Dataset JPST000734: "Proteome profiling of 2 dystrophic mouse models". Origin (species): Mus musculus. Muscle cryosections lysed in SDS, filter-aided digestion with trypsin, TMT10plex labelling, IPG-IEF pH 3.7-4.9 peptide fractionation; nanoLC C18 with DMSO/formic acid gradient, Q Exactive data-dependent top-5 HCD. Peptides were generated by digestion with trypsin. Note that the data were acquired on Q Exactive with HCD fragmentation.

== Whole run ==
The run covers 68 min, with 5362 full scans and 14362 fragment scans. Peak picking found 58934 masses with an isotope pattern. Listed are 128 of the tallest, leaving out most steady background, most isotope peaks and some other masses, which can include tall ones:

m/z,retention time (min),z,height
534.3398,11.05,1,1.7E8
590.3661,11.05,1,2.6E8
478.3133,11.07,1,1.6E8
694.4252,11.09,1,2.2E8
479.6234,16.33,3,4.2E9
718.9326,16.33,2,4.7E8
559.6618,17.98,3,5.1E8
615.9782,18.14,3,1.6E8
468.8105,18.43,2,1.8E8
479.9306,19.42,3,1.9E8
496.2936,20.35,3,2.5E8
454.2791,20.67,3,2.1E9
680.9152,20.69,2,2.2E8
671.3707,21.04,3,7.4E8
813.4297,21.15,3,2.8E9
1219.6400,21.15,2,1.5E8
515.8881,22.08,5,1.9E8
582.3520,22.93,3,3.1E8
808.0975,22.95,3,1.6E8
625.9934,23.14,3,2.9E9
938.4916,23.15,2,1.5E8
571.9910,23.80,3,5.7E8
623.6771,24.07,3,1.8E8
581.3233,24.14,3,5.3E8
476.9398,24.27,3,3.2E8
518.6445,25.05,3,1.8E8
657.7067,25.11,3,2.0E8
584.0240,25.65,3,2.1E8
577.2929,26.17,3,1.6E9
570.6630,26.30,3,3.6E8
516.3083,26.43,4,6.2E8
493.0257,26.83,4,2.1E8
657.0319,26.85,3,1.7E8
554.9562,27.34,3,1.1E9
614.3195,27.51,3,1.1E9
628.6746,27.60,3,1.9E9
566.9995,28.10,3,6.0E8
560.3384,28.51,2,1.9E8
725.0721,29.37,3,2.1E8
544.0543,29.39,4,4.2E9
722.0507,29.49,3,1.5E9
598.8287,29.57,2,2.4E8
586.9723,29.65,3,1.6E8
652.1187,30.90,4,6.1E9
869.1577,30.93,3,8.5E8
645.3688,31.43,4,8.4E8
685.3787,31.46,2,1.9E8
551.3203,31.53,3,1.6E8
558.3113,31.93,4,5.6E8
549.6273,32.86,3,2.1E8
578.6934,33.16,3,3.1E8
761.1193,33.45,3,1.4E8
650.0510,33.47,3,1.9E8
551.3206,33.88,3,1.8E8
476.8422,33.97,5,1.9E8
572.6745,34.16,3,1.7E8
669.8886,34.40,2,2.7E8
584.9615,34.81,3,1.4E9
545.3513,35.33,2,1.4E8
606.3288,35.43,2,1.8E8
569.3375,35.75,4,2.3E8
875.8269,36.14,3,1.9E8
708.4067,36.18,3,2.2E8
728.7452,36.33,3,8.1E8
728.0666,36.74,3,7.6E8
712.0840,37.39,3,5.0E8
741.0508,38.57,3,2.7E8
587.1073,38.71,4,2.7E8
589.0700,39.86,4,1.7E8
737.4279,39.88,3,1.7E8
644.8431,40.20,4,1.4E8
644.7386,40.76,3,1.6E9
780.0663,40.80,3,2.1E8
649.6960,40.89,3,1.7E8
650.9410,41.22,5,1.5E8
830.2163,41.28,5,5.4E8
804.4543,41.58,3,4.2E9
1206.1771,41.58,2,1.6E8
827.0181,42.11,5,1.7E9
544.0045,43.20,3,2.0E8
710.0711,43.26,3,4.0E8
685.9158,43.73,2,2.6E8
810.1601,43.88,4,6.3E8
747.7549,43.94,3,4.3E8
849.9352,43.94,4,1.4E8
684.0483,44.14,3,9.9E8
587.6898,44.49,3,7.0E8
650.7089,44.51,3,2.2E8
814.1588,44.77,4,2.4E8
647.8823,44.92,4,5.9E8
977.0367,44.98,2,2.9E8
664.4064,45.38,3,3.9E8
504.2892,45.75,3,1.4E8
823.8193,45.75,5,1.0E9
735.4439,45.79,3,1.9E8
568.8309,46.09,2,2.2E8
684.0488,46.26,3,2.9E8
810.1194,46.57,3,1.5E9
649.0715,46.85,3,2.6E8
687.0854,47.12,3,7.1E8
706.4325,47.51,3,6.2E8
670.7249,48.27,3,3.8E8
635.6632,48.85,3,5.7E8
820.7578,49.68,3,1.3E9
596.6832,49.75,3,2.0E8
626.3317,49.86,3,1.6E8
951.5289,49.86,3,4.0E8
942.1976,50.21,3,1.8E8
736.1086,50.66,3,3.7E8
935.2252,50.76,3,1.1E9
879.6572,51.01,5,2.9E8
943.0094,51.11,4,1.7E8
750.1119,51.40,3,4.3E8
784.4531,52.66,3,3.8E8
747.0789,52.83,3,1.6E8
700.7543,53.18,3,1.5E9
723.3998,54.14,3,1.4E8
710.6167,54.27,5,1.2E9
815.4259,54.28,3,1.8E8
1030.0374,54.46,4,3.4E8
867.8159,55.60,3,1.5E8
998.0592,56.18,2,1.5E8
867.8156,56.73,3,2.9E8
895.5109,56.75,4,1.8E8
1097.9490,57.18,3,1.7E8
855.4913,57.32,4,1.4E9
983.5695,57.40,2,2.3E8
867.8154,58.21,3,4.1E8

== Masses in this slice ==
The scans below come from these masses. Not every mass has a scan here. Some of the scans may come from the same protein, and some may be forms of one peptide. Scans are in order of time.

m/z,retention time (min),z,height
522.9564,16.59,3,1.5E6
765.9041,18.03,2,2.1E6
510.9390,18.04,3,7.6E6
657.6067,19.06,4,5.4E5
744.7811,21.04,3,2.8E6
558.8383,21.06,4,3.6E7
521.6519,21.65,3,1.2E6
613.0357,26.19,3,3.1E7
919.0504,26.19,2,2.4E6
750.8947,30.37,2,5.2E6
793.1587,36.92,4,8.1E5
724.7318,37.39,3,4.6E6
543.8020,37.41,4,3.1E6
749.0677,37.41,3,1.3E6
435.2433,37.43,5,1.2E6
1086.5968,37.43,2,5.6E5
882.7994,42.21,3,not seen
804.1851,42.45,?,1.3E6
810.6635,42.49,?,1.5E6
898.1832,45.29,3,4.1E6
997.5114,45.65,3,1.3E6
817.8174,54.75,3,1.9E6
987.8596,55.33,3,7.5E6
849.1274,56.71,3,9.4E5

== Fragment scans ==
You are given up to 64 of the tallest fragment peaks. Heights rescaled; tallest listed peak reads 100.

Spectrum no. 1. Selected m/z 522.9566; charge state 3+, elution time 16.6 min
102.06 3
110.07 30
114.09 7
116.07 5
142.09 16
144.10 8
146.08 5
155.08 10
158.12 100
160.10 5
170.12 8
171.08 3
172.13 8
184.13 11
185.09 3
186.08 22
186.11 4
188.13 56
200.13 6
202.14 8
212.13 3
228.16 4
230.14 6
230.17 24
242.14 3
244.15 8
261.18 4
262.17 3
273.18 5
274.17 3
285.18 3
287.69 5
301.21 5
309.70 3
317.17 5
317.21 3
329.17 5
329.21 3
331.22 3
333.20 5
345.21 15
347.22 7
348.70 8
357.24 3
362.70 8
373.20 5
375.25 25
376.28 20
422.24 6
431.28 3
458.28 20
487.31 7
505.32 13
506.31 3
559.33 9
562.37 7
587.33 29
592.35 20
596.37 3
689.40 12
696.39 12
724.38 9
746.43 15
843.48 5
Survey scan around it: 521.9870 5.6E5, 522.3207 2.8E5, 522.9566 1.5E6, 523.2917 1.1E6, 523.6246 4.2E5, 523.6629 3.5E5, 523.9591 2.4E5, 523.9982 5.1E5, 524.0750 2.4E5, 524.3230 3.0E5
Peptide candidates:
1. (+229.16)-K(+100.02)EHPGPSEK(+229.16) | fairly high
Peak assignments:
* 102.06 = immonium E
* 110.07 = immonium H
* 230.17 = intact tag
* 244.15 = y2-H2O++
* 345.21 = y4++
* 362.70 = b3++
* 376.28 = y1+
* 422.24 = y6++
* 458.28 = b1+
* 487.31 = y2-H2O+
* 505.32 = y2+
* 559.33 = a2+
* 587.33 = b2+
* 592.35 = y3+
* 689.40 = y4+
* 696.39 = a3+
* 724.38 = b3+
* 746.43 = y5+
* 843.48 = y6+

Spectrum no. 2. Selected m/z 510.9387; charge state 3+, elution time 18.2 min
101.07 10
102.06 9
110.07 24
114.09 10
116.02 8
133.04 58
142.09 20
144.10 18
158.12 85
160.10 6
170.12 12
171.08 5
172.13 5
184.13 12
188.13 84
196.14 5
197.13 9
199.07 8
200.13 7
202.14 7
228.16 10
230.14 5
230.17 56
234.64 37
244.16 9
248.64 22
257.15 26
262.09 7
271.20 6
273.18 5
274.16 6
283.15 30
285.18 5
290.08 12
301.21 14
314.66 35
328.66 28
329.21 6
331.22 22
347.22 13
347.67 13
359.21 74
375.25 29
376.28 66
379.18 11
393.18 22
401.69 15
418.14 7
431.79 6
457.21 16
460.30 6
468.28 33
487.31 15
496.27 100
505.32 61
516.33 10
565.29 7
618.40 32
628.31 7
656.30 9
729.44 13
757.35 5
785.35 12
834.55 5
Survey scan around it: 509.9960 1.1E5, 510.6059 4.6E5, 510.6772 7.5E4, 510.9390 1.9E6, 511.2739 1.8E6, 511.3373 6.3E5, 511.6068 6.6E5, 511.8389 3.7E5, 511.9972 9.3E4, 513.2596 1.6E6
Peptide candidates:
1. (+229.16)-EHC(+57.02)EQLEK(+229.16) | high
Peak assignments:
* 101.07 = immonium Q
* 102.06 = immonium E
* 110.07 = immonium H
* 133.04 = immonium C(cam)
* 230.17 = intact tag
* 244.16 = y2-H2O++
* 248.64 = b2++
* 262.09 = int C(+57.02)E-CO
* 290.08 = int C(+57.02)E
* 328.66 = b3++
* 331.22 = a1+
* 359.21 = b1+
* 376.28 = y1+
* 393.18 = b4++
* 418.14 = int C(+57.02)EQ
* 457.21 = b5++
* 468.28 = a2+
* 487.31 = y2-H2O+
* 496.27 = b2+
* 505.32 = y2+
* 618.40 = y3+
* 628.31 = a3+
* 656.30 = b3+
* 729.44 = y4-NH3+
* 757.35 = a4+
* 785.35 = b4+

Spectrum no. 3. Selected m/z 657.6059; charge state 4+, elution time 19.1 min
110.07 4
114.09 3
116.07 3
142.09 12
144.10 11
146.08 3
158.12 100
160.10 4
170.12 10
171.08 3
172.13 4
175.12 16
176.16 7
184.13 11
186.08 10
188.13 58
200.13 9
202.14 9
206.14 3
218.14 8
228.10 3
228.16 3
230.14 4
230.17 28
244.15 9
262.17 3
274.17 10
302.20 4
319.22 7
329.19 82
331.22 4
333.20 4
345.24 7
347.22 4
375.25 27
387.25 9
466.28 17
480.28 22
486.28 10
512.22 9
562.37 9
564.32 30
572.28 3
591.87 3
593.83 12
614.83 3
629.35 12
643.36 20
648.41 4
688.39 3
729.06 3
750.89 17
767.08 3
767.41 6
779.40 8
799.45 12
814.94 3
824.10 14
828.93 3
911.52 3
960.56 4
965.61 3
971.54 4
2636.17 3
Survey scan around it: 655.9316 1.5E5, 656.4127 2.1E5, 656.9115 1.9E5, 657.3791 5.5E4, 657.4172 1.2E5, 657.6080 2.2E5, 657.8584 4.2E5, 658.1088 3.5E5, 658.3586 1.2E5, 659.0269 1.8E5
Peptide candidates:
1. (+229.16)-GEK(+229.16)GEP(+15.99)GGAGADGVP(+15.99)GK(+229.16)DGPR | low
Peak assignments:
* 175.12 = y1+
* 228.10 = int P(+15.99)GG
* 230.17 = intact tag
* 329.19 = y3+
* 387.25 = b3++
* 480.28 = b5++
* 486.28 = y7++
* 564.32 = y9++
* 593.83 = b8++
* 629.35 = b9++
* 643.36 = int P(+15.99)GK(+229.16)D
* 750.89 = b12++
* 767.08 = b18+++
* 767.41 = b18+++ 13C
* 779.40 = b13++
* 828.93 = b14++
* 971.54 = y7+

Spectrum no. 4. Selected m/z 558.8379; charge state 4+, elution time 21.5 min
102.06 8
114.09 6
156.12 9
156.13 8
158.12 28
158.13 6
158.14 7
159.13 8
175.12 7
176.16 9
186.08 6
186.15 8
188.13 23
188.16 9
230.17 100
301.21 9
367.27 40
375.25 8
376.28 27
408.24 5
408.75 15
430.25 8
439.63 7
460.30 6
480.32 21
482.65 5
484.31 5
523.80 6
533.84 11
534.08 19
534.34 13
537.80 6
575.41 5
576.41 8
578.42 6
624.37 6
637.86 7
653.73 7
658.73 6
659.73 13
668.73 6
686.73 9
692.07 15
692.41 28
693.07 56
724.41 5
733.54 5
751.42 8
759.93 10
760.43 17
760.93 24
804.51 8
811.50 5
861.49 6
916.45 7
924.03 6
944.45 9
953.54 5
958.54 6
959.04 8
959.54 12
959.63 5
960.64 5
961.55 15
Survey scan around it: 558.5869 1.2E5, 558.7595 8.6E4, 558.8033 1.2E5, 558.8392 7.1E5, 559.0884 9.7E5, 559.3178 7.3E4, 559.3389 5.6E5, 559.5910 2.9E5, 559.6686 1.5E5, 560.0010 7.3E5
Peptide candidates:
1. (+229.16)-AEK(+100.02)EEK(+229.16)PEK(+229.16)K(+229.16) | fairly high
Peak assignments:
* 102.06 = immonium E
* 230.17 = intact tag
* 301.21 = b1+
* 367.27 = y2++
* 376.28 = y1+
* 430.25 = b2+
* 439.63 = y5+++
* 480.32 = y4++
* 482.65 = y6+++
* 733.54 = y2+
* 916.45 = b5+
* 959.63 = y4+
* 960.64 = y4+ 13C

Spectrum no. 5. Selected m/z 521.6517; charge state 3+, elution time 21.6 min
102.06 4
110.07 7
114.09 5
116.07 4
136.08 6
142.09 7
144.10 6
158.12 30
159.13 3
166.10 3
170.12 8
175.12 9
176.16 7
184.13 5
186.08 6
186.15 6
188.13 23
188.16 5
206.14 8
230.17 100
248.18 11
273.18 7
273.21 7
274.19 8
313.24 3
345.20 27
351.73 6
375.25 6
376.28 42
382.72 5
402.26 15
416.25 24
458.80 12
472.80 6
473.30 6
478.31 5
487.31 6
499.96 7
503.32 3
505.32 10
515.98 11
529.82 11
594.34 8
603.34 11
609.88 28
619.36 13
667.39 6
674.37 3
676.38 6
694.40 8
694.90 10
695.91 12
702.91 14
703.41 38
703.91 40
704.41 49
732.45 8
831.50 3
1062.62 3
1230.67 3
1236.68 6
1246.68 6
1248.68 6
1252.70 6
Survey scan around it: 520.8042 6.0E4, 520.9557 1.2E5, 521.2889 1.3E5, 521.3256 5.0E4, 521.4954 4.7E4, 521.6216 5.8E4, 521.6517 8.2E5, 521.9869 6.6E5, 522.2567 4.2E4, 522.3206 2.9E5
Peptide candidates:
1. (+229.16)-DK(+229.16)Q(+0.98)LNEK(+229.16) | high
Peak assignments:
* 102.06 = immonium E
* 230.17 = intact tag
* 345.20 = b1+
* 351.73 = b2++
* 376.28 = y1+
* 416.25 = b3++
* 472.80 = b4++
* 473.30 = b4++ 13C
* 487.31 = y2-H2O+
* 505.32 = y2+
* 515.98 = precursor-NH3+++
* 529.82 = b5++
* 594.34 = b6++
* 609.88 = y6++
* 619.36 = y3+
* 732.45 = y4+
* 831.50 = b3+

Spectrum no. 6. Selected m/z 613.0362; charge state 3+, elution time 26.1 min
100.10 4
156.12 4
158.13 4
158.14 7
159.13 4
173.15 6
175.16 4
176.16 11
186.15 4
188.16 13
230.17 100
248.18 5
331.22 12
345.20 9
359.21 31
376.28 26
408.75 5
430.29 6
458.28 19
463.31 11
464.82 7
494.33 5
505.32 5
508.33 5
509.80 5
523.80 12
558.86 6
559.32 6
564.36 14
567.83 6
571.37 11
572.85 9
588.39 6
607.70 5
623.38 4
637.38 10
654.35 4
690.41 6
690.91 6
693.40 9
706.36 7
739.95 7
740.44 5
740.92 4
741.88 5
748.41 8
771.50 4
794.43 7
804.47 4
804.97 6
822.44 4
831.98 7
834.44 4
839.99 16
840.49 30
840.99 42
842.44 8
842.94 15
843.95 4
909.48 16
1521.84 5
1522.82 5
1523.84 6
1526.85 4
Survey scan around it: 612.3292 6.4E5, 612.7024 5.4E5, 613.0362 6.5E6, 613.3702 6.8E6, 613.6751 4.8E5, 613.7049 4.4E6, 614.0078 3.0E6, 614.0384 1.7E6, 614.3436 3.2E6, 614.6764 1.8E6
Peptide candidates:
1. (+229.16)-EVLK(+229.16)SEETSK(+229.16) | high
Peak assignments:
* 230.17 = intact tag
* 331.22 = a1+
* 359.21 = b1+
* 376.28 = y1+
* 430.29 = a2+
* 458.28 = b2+
* 463.31 = y2+
* 464.82 = b4++
* 508.33 = b5++
* 564.36 = y3+
* 571.37 = b3+
* 572.85 = b6++
* 637.38 = b7++
* 690.41 = y8++
* 690.91 = y8++ 13C
* 693.40 = y4+
* 739.95 = y9++
* 822.44 = y5+
* 909.48 = y6+

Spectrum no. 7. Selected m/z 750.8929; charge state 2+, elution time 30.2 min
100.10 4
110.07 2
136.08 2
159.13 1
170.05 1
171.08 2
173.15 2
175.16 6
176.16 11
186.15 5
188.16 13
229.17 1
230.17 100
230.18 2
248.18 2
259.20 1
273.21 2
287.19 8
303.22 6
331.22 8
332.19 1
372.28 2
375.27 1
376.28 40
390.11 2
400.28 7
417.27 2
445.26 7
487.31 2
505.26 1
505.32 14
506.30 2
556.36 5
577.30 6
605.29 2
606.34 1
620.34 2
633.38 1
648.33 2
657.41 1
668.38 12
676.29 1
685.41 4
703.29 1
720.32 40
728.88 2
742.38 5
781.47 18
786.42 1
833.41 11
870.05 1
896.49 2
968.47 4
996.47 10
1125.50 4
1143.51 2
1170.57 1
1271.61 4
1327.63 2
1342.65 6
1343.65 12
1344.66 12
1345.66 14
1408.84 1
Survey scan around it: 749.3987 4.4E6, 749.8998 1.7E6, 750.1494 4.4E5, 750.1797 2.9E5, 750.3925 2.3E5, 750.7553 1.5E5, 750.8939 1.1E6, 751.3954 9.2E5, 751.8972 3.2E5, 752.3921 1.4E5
Peptide candidates:
1. (+229.16)-TNC(+57.02)DLYEK(+229.16) | high
Peak assignments:
* 136.08 = immonium Y
* 230.17 = intact tag
* 303.22 = a1+
* 331.22 = b1+
* 376.28 = y1+
* 390.11 = int NC(+57.02)D
* 417.27 = a2+
* 445.26 = b2+
* 487.31 = y2-H2O+
* 505.32 = y2+
* 577.30 = a3+
* 605.29 = b3+
* 668.38 = y3+
* 703.29 = b4-NH3+
* 720.32 = b4+
* 742.38 = precursor-NH3++
* 781.47 = y4+
* 833.41 = b5+
* 896.49 = y5+
* 968.47 = a6+
* 996.47 = b6+
* 1125.50 = b7+
* 1170.57 = y7+

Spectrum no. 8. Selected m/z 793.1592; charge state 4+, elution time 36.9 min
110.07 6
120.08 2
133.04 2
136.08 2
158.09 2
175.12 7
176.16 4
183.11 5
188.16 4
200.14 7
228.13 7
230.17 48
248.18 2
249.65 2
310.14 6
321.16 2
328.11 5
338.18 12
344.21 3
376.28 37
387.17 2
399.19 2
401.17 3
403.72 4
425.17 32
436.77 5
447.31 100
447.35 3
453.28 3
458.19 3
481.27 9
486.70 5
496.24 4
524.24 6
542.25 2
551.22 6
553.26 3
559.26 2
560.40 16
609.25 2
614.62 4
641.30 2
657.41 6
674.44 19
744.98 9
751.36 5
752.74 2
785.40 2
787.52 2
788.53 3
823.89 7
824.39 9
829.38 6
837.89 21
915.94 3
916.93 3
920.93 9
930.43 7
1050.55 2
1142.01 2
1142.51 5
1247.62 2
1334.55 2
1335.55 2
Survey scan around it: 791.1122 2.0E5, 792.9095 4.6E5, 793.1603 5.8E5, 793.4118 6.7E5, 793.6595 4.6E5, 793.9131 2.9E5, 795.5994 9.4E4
Peptide candidates:
1. (+229.16)-NHC(+57.02)C(+57.02)NGEESK(+229.16)PSPPDDVLNIAK(+229.16) as its M+1 isotope | high
Peak assignments:
* 110.07 = immonium H
* 133.04 = immonium C(cam)
* 200.14 = int LN-CO
* 228.13 = int LN
* 230.17 = intact tag
* 310.14 = int PPD
* 321.16 = b3++
* 328.11 = int PDD
* 344.21 = b1+
* 376.28 = y1+
* 401.17 = b4++
* 425.17 = int PPDD
* 447.31 = y2+
* 453.28 = a2+
* 458.19 = b5++
* 481.27 = b2+
* 486.70 = b6++
* 524.24 = int PPDDV
* 551.22 = b7++
* 560.40 = y3+
* 609.25 = int PSPPDD
* 641.30 = b3+
* 657.41 = y4-NH3+
* 674.44 = y4+
* 787.52 = y5+
* 788.53 = y5+ 13C
* 829.38 = b10-NH3++
* 837.89 = b10++
* 920.93 = b12-H2O++
* 1142.01 = b16++
* 1142.51 = b16++ 13C

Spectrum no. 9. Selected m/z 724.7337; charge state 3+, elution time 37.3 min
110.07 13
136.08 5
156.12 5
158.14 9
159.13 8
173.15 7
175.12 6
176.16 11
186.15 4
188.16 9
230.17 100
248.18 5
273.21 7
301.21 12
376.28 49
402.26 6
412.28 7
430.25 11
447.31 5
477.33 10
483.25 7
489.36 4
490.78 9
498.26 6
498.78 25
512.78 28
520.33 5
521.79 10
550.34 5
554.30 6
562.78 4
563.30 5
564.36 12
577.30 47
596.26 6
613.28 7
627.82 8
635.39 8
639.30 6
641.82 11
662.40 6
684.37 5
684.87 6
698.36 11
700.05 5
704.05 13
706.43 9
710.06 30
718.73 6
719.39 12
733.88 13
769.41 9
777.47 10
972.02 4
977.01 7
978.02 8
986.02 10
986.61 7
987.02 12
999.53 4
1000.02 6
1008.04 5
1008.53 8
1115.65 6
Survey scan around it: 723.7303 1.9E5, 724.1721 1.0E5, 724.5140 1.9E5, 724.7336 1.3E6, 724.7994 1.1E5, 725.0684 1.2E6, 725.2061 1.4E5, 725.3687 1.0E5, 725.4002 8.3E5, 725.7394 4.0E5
Peptide candidates:
1. (+229.16)-AEQAK(+229.16)EEIAAASTK(+229.16) plus a calcium ion in place of two protons (+37.947 Da), site not determined | fairly high
Peak assignments:
* 230.17 = intact tag
* 273.21 = a1+
* 301.21 = b1+
* 376.28 = y1+
* 477.33 = y2+
* 512.78 = b5++
* 564.36 = y3+
* 577.30 = b6++
* 596.26 = b3+
* 635.39 = y4+
* 641.82 = b7++
* 698.36 = b8++
* 706.43 = y5+
* 718.73 = precursor-H2O+++
* 733.88 = b9++
* 769.41 = b10++
* 777.47 = y6+

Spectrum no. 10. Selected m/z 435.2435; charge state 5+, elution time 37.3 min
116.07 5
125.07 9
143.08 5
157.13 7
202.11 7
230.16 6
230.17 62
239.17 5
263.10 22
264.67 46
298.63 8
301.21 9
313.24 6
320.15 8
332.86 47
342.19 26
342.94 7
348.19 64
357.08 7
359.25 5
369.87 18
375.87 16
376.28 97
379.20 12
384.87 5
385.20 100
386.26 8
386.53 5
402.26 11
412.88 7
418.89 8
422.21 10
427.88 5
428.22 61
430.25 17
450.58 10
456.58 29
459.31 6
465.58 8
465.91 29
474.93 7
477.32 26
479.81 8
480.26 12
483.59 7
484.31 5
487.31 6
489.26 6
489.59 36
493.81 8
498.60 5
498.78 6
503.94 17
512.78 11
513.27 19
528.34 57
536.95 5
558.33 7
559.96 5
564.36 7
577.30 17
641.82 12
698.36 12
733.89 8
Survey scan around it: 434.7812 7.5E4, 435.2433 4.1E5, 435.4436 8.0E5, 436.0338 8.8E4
The same neutral mass as scan 9, at another charge and at about the same time. A modification may sit on another residue here, which would move the fragments between the two sites. The peaks in common include scan 9's b1+, b6++, b7++, b8++, b9++, y1+, y2+ and y3+.
Peptide candidates:
1. (+229.16)-AEQAK(+229.16)EEIAAASTK(+229.16) with a calcium ion in place of two protons (+37.947 Da) (unlocalised) | fairly high
Peak assignments:
* 230.16 = y2-H2O++
* 230.17 = intact tag
* 239.17 = y2++
* 301.21 = b1+
* 359.25 = y1-NH3+
* 376.28 = y1+
* 402.26 = a2+
* 430.25 = b2+
* 459.31 = y2-H2O+
* 477.32 = y2+
* 493.81 = b5++
* 564.36 = y3+
* 577.30 = b6++
* 641.82 = b7++
* 698.36 = b8++
* 733.89 = b9++

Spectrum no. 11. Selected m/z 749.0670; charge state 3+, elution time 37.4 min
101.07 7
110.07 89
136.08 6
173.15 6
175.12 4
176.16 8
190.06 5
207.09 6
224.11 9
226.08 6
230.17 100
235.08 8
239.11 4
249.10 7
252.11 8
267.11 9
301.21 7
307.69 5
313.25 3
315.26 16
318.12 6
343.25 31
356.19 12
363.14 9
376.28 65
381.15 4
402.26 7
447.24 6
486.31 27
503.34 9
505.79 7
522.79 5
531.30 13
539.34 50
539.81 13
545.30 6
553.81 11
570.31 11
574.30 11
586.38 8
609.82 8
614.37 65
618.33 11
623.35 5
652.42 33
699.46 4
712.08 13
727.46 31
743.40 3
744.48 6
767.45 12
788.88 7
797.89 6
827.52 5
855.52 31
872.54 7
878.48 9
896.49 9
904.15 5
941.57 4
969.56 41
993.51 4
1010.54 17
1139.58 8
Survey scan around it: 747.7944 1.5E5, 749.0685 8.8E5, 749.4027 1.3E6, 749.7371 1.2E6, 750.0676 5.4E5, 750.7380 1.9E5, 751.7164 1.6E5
Peptide candidates:
1. (+229.16)-IE(+14.02)QLQNHENEDIYK(+229.16) | fairly high
Peak assignments:
* 101.07 = immonium Q
* 110.07 = immonium H
* 136.08 = immonium Y
* 224.11 = int NH-CO
* 230.17 = intact tag
* 239.11 = int HE-CO
* 249.10 = int HE-H2O
* 252.11 = int NH
* 267.11 = int HE
* 315.26 = a1+
* 343.25 = b1+
* 363.14 = int NHE-H2O
* 376.28 = y1+
* 381.15 = int NHE
* 486.31 = b2+
* 539.34 = y2+
* 545.30 = b7-NH3++
* 553.81 = b7++
* 586.38 = a3+
* 609.82 = b8-NH3++
* 614.37 = b3+
* 618.33 = b8++
* 652.42 = y3+
* 699.46 = a4+
* 727.46 = b4+
* 767.45 = y4+
* 788.88 = b11-NH3++
* 827.52 = a5+
* 855.52 = b5+
* 878.48 = y5-H2O+
* 896.49 = y5+
* 941.57 = a6+
* 969.56 = b6+
* 993.51 = y6-NH3+
* 1010.54 = y6+
* 1139.58 = y7+

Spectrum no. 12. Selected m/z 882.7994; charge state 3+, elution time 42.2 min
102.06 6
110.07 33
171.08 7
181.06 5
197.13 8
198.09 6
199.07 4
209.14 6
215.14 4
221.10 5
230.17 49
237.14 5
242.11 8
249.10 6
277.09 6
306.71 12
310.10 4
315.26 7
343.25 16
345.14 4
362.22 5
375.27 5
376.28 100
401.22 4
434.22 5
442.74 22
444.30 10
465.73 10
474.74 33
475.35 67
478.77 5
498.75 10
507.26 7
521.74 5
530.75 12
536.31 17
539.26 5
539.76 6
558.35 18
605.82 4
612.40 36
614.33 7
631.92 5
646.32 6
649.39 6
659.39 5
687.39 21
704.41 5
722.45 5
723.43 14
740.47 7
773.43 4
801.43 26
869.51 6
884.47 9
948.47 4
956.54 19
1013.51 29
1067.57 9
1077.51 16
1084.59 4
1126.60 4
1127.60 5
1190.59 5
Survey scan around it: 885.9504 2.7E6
Peptide candidates:
1. (+229.16)-LTNENM(+15.99)EITSALQSEQHVK(+229.16) | high
Peak assignments:
* 102.06 = immonium E
* 110.07 = immonium H
* 197.13 = int IT-H2O
* 209.14 = int HV-CO
* 215.14 = int IT
* 230.17 = intact tag
* 237.14 = int HV
* 277.09 = int M(+15.99)E
* 306.71 = y3++
* 315.26 = a1+
* 343.25 = b1+
* 345.14 = int TNE
* 362.22 = y4-NH3++
* 376.28 = y1+
* 444.30 = b2+
* 475.35 = y2+
* 478.77 = y6++
* 558.35 = b3+
* 612.40 = y3+
* 659.39 = a4+
* 687.39 = b4+
* 722.45 = y4-H2O+
* 723.43 = y4-NH3+
* 740.47 = y4+
* 773.43 = a5+
* 801.43 = b5+
* 869.51 = y5+
* 884.47 = b6-CH4SO+
* 948.47 = b6+
* 956.54 = y6+
* 1013.51 = b7-CH4SO+
* 1067.57 = y7-NH3+
* 1077.51 = b7+
* 1084.59 = y7+
* 1126.60 = b8-CH4SO+
* 1127.60 = b8-CH4SO+ 13C
* 1190.59 = b8+

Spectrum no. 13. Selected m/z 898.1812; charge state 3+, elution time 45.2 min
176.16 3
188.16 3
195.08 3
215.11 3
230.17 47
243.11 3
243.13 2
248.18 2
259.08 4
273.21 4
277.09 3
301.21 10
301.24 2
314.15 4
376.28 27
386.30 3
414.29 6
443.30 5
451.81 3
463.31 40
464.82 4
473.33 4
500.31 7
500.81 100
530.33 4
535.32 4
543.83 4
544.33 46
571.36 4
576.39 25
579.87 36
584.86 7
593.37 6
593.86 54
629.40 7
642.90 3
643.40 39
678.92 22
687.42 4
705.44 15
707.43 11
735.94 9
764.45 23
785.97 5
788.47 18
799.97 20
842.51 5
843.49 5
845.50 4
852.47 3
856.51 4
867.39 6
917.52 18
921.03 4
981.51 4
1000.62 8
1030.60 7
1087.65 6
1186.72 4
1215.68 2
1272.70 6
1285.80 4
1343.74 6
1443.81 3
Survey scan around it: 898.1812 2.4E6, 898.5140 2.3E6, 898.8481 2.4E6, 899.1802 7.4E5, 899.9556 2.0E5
Peptide candidates:
1. (+229.16)-AIK(+229.16)NDSVVAGGGAIEM(+15.99)ELSK(+229.16) | high
Peak assignments:
* 230.17 = intact tag
* 243.11 = int AGGG
* 243.13 = int IE
* 259.08 = int EM(+15.99)-H2O
* 273.21 = a1+
* 277.09 = int EM(+15.99)
* 301.21 = b1+
* 376.28 = y1+
* 386.30 = a2+
* 414.29 = b2+
* 443.30 = b4++
* 463.31 = y2+
* 500.81 = b5++
* 535.32 = b6-H2O++
* 544.33 = b6++
* 576.39 = y3+
* 584.86 = b7-H2O++
* 593.86 = b7++
* 643.40 = b8++
* 678.92 = b9++
* 687.42 = y4-H2O+
* 705.44 = y4+
* 707.43 = b10++
* 735.94 = b11++
* 764.45 = b12++
* 788.47 = y5-CH4SO+
* 799.97 = b13++
* 852.47 = y5+
* 856.51 = b14++
* 917.52 = y6-CH4SO+
* 921.03 = b15++
* 981.51 = y6+
* 1000.62 = b5+
* 1030.60 = y7-CH4SO+
* 1087.65 = b6+
* 1186.72 = b7+
* 1215.68 = y10-CH4SO+
* 1272.70 = y11-CH4SO+
* 1285.80 = b8+
* 1343.74 = y12-CH4SO+

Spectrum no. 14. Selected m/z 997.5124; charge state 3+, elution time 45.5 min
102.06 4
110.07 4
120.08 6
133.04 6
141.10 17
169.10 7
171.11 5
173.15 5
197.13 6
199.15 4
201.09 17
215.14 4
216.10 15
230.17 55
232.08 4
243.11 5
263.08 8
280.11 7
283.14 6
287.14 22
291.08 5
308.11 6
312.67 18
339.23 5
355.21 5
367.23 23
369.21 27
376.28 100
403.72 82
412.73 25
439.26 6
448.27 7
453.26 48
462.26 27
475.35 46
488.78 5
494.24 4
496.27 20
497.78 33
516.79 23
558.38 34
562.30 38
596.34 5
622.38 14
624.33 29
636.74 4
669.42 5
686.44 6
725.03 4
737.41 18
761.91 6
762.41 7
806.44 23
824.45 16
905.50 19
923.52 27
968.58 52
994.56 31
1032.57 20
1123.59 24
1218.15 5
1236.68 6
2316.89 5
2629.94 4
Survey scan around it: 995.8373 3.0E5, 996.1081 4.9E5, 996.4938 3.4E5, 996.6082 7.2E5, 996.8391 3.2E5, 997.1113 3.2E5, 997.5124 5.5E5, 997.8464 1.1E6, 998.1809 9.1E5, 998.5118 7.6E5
Peptide candidates:
1. (+229.16)-HEQLSVAEITNAC(+57.02)FEPANQM(+15.99)VK(+229.16) | high
Peak assignments:
* 102.06 = immonium E
* 110.07 = immonium H
* 120.08 = immonium F
* 133.04 = immonium C(cam)
* 141.10 = int PA-CO
* 169.10 = int PA
* 171.11 = int VA
* 197.13 = int IT-H2O
* 201.09 = int AE
* 215.14 = int IT
* 216.10 = int TN
* 230.17 = intact tag
* 232.08 = int AC(+57.02)
* 243.11 = int NQ
* 280.11 = int C(+57.02)F-CO
* 283.14 = int PAN
* 287.14 = int TNA
* 308.11 = int C(+57.02)F
* 312.67 = b3++
* 339.23 = a1+
* 367.23 = b1+
* 369.21 = b4++
* 376.28 = y1+
* 403.72 = b5-H2O++
* 412.73 = b5++
* 453.26 = b6-H2O++
* 462.26 = b6++
* 475.35 = y2+
* 488.78 = b7-H2O++
* 496.27 = b2+
* 497.78 = b7++
* 516.79 = y7++
* 558.38 = y3-CH4SO+
* 562.30 = b8++
* 596.34 = a3+
* 622.38 = y3+
* 624.33 = b3+
* 686.44 = y4-CH4SO+
* 737.41 = b4+
* 761.91 = b12++
* 762.41 = b12++ 13C
* 806.44 = b5-H2O+
* 824.45 = b5+
* 905.50 = b6-H2O+
* 923.52 = b6+
* 968.58 = y7-CH4SO+
* 994.56 = b7+
* 1032.57 = y7+
* 1123.59 = b8+
* 1236.68 = b9+

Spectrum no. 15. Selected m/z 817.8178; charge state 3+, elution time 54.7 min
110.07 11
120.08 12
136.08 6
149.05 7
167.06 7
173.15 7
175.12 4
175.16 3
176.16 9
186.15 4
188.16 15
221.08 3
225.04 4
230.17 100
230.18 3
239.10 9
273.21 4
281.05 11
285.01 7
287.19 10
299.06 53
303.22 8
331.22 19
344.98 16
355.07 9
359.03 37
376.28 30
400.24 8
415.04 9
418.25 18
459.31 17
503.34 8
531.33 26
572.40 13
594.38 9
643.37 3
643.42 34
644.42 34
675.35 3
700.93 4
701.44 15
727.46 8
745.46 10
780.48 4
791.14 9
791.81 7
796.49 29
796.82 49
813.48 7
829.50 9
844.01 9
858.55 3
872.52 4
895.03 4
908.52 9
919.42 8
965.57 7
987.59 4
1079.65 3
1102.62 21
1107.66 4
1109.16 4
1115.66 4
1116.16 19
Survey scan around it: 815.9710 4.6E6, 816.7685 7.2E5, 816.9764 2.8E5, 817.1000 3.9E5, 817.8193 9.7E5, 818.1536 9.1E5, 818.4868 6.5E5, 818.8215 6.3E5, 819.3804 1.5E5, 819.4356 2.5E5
Peptide candidates:
1. (+229.16)-TSLLTLEDVK(+229.16)QELM(+15.99)K(+229.16) | high
Peak assignments:
* 230.17 = intact tag
* 303.22 = a1+
* 331.22 = b1+
* 376.28 = y1+
* 400.24 = b2-H2O+
* 418.25 = b2+
* 459.31 = y2-CH4SO+
* 503.34 = a3+
* 531.33 = b3+
* 572.40 = y3-CH4SO+
* 644.42 = b4+
* 701.44 = y4-CH4SO+
* 727.46 = b5-H2O+
* 745.46 = b5+
* 796.49 = precursor-CH4SO+++
* 796.82 = precursor-CH4SO+++ 13C
* 829.50 = y5-CH4SO+
* 844.01 = b11++
* 858.55 = b6+
* 908.52 = b12++
* 987.59 = b7+
* 1102.62 = b8+

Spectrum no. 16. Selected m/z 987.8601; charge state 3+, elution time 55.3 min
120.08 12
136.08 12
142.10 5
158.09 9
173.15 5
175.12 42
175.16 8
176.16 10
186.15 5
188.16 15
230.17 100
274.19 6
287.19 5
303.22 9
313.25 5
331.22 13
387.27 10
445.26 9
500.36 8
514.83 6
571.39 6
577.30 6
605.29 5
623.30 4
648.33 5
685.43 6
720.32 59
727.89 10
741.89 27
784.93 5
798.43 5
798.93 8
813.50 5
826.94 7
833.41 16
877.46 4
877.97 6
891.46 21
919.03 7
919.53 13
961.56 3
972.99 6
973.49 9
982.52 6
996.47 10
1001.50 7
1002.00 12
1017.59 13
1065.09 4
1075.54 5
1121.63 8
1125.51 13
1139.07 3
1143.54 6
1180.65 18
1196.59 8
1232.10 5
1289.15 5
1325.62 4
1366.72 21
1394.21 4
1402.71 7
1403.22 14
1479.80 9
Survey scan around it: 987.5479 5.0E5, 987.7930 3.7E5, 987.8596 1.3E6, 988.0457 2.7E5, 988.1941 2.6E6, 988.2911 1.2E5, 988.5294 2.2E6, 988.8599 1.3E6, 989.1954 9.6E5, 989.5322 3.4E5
Relative to scan 7, the neutral mass is about 1460.79 Da heavier. Shared peaks include scan 7's b1+, b2+, b3+, b4+, b5+, b6+ and b7+.
Peptide candidates:
1. (+229.16)-TNC(+57.02)DLYEK(+229.16)LGEYGFQNAILVR | high
Peak assignments:
* 120.08 = immonium F
* 136.08 = immonium Y
* 158.09 = y1-NH3+
* 175.12 = y1+
* 230.17 = intact tag
* 274.19 = y2+
* 303.22 = a1+
* 331.22 = b1+
* 387.27 = y3+
* 445.26 = b2+
* 500.36 = y4+
* 571.39 = y5+
* 577.30 = a3+
* 605.29 = b3+
* 685.43 = y6+
* 720.32 = b4+
* 741.89 = b8++
* 798.43 = b9++
* 798.93 = b9++ 13C
* 813.50 = y7+
* 826.94 = b10++
* 833.41 = b5+
* 891.46 = b11++
* 919.03 = y14++
* 919.53 = y14++ 13C
* 972.99 = b12++
* 973.49 = b12++ 13C
* 996.47 = b6+
* 1001.50 = b13++
* 1002.00 = b13++ 13C
* 1017.59 = y9+
* 1065.09 = y16++
* 1121.63 = y17++
* 1125.51 = b7+
* 1139.07 = b15++
* 1180.65 = y10+
* 1366.72 = y12+
* 1479.80 = y13+

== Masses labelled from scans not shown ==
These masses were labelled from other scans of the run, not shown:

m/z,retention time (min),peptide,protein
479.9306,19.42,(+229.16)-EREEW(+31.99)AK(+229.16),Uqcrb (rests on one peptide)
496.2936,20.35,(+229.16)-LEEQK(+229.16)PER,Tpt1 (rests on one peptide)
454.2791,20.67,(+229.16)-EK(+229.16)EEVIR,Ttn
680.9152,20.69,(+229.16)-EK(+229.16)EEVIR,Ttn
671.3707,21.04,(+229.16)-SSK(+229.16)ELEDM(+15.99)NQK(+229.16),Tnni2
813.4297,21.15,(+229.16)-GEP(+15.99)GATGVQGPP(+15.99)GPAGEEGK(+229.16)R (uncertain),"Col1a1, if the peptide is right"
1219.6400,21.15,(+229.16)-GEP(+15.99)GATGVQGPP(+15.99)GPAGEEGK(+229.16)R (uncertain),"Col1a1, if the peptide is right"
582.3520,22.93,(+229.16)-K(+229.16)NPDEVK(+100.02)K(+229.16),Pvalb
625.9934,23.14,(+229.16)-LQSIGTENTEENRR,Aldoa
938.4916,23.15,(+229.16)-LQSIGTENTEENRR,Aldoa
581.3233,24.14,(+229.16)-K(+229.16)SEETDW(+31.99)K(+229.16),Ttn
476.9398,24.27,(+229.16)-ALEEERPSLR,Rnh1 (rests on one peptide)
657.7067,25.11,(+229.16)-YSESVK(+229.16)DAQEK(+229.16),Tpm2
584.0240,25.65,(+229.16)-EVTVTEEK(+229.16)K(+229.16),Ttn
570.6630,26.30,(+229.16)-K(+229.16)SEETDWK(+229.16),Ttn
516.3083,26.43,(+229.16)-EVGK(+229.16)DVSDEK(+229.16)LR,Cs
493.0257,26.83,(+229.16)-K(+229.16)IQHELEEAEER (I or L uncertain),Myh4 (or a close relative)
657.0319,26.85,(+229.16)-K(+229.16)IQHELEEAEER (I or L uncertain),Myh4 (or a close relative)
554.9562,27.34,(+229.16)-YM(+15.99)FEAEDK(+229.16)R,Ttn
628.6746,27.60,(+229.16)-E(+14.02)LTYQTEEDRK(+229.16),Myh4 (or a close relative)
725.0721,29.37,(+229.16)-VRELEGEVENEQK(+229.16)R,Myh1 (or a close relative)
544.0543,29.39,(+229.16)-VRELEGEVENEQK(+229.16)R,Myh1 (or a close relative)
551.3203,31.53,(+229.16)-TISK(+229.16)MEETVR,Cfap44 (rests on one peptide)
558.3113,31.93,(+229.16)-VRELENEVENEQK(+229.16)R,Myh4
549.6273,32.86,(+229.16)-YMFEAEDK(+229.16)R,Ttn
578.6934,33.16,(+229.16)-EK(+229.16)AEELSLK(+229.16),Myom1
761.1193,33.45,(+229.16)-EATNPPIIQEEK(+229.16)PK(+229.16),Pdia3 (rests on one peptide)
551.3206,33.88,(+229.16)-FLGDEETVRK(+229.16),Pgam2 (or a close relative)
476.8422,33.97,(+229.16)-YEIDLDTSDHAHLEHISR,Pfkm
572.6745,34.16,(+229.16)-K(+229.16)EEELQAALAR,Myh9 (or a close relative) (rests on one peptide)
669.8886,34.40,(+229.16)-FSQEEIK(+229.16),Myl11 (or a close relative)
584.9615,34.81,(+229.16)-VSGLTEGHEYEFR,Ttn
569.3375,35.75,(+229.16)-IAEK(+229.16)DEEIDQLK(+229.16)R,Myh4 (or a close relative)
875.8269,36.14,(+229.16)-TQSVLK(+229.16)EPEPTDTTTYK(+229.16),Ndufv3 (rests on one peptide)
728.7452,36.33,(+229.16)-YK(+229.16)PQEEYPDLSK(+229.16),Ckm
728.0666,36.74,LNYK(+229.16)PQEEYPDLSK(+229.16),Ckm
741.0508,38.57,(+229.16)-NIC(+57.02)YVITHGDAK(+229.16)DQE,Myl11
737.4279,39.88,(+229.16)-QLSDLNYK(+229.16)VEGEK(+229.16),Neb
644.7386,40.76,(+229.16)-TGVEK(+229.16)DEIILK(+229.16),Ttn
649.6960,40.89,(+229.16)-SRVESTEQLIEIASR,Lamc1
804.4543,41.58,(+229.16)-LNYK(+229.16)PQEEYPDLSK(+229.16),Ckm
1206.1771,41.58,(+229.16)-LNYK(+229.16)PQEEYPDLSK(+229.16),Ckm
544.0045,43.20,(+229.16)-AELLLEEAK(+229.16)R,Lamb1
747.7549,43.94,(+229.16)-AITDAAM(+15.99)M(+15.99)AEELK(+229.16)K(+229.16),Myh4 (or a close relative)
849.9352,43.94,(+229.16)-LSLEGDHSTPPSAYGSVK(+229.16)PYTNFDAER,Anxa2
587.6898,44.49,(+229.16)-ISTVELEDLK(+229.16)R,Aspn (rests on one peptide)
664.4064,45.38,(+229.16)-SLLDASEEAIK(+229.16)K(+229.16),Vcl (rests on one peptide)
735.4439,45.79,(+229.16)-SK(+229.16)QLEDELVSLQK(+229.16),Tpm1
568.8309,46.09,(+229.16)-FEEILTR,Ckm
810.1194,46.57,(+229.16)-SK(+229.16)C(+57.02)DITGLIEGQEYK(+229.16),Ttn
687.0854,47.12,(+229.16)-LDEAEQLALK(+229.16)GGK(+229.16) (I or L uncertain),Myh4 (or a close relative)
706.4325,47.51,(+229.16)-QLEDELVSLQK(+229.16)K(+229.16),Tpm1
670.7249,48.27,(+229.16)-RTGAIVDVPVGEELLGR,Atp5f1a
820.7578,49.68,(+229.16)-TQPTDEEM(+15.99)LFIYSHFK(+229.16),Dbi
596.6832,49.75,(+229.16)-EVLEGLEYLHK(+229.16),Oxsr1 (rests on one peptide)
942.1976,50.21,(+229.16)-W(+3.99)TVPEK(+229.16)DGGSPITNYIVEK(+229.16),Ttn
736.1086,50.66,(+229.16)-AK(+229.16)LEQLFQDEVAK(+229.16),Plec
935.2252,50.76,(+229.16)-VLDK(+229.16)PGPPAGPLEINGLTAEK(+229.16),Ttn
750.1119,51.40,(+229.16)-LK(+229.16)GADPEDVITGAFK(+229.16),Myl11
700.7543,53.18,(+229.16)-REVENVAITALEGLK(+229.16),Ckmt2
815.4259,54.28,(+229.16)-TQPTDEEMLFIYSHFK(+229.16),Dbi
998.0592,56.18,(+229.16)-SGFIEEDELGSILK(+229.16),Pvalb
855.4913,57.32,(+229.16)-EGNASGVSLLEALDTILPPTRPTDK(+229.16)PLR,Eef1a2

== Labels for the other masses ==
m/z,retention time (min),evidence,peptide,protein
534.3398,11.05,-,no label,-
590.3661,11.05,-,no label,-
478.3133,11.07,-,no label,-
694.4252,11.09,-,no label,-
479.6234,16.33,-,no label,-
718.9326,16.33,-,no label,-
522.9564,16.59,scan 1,(+229.16)-K(+100.02)EHPGPSEK(+229.16),Trdn
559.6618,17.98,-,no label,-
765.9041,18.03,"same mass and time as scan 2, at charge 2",(+229.16)-EHC(+57.02)EQLEK(+229.16),Uqcrh
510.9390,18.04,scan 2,(+229.16)-EHC(+57.02)EQLEK(+229.16),Uqcrh
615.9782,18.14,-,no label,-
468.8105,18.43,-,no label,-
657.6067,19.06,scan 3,(+229.16)-GEK(+229.16)GEP(+15.99)GGAGADGVP(+15.99)GK(+229.16)DGPR (only a guess),"Col3a1, if the peptide is right"
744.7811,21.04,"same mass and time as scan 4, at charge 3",(+229.16)-AEK(+100.02)EEK(+229.16)PEK(+229.16)K(+229.16),Trdn
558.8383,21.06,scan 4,(+229.16)-AEK(+100.02)EEK(+229.16)PEK(+229.16)K(+229.16),Trdn
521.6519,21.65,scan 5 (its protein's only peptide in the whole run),(+229.16)-DK(+229.16)Q(+0.98)LNEK(+229.16),Macrod1 (rests on one peptide)
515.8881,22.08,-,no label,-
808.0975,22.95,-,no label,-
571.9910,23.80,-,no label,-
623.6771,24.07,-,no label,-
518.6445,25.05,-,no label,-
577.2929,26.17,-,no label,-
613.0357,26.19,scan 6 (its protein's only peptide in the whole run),(+229.16)-EVLK(+229.16)SEETSK(+229.16),Ube2k (rests on one peptide)
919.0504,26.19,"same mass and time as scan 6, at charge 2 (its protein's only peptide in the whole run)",(+229.16)-EVLK(+229.16)SEETSK(+229.16),Ube2k (rests on one peptide)
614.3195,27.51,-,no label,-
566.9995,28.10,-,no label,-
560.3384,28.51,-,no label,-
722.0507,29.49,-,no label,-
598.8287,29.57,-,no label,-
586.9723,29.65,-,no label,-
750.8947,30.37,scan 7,(+229.16)-TNC(+57.02)DLYEK(+229.16),Alb
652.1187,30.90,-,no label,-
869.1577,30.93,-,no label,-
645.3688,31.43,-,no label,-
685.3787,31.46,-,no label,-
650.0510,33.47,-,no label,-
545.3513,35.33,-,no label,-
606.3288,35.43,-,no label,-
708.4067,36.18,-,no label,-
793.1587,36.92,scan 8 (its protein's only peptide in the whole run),(+229.16)-NHC(+57.02)C(+57.02)NGEESK(+229.16)PSPPDDVLNIAK(+229.16) as its M+1 isotope,Pcnt (rests on one peptide)
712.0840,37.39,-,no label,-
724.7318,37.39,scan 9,(+229.16)-AEQAK(+229.16)EEIAAASTK(+229.16) with a calcium ion in place of two protons (+37.947 Da) (unlocalised),Trdn
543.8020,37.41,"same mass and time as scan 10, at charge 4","(+229.16)-AEQAK(+229.16)EEIAAASTK(+229.16) plus a calcium ion in place of two protons (+37.947 Da), site not determined",Trdn
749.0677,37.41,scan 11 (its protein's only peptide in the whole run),(+229.16)-IE(+14.02)QLQNHENEDIYK(+229.16),Kpna4 (rests on one peptide)
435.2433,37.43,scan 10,"(+229.16)-AEQAK(+229.16)EEIAAASTK(+229.16) plus a calcium ion in place of two protons (+37.947 Da), site not determined",Trdn
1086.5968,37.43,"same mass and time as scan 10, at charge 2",(+229.16)-AEQAK(+229.16)EEIAAASTK(+229.16) with a calcium ion in place of two protons (+37.947 Da) (unlocalised),Trdn
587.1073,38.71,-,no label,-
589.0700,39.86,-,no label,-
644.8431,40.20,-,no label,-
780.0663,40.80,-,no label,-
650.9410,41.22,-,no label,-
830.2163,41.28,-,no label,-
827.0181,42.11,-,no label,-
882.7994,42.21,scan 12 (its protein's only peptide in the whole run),(+229.16)-LTNENM(+15.99)EITSALQSEQHVK(+229.16),Golga2 (rests on one peptide)
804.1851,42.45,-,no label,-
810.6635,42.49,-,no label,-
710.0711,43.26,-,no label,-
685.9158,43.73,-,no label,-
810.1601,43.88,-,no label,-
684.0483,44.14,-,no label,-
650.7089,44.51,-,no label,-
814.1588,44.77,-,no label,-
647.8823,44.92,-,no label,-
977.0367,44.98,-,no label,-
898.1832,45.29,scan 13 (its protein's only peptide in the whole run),(+229.16)-AIK(+229.16)NDSVVAGGGAIEM(+15.99)ELSK(+229.16),Cct7 (rests on one peptide)
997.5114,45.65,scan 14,(+229.16)-HEQLSVAEITNAC(+57.02)FEPANQM(+15.99)VK(+229.16),Tuba4a (or a close relative)
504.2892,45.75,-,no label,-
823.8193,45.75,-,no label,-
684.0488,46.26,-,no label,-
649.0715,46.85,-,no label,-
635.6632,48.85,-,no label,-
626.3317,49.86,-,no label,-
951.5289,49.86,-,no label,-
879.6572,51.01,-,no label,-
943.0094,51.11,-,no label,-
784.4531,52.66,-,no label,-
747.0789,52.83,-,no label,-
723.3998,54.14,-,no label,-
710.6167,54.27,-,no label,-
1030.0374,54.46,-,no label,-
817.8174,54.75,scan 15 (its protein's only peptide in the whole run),(+229.16)-TSLLTLEDVK(+229.16)QELM(+15.99)K(+229.16),Dhx29 (rests on one peptide)
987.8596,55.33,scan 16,(+229.16)-TNC(+57.02)DLYEK(+229.16)LGEYGFQNAILVR,Alb
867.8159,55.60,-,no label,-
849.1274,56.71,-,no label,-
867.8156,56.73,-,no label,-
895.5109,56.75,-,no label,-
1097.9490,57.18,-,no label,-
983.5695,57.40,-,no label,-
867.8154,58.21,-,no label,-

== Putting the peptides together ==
- Scans 1, 4, 9 and 10: 3 peptides of Triadin (Trdn, E9Q9K5). These scans cover residues 149-158, 406-414 and 420-433 of its 693 residues.
- Scans 7 and 16: 2 peptides of Albumin (Alb, P07724). These scans cover residues 414-434 of its 608 residues.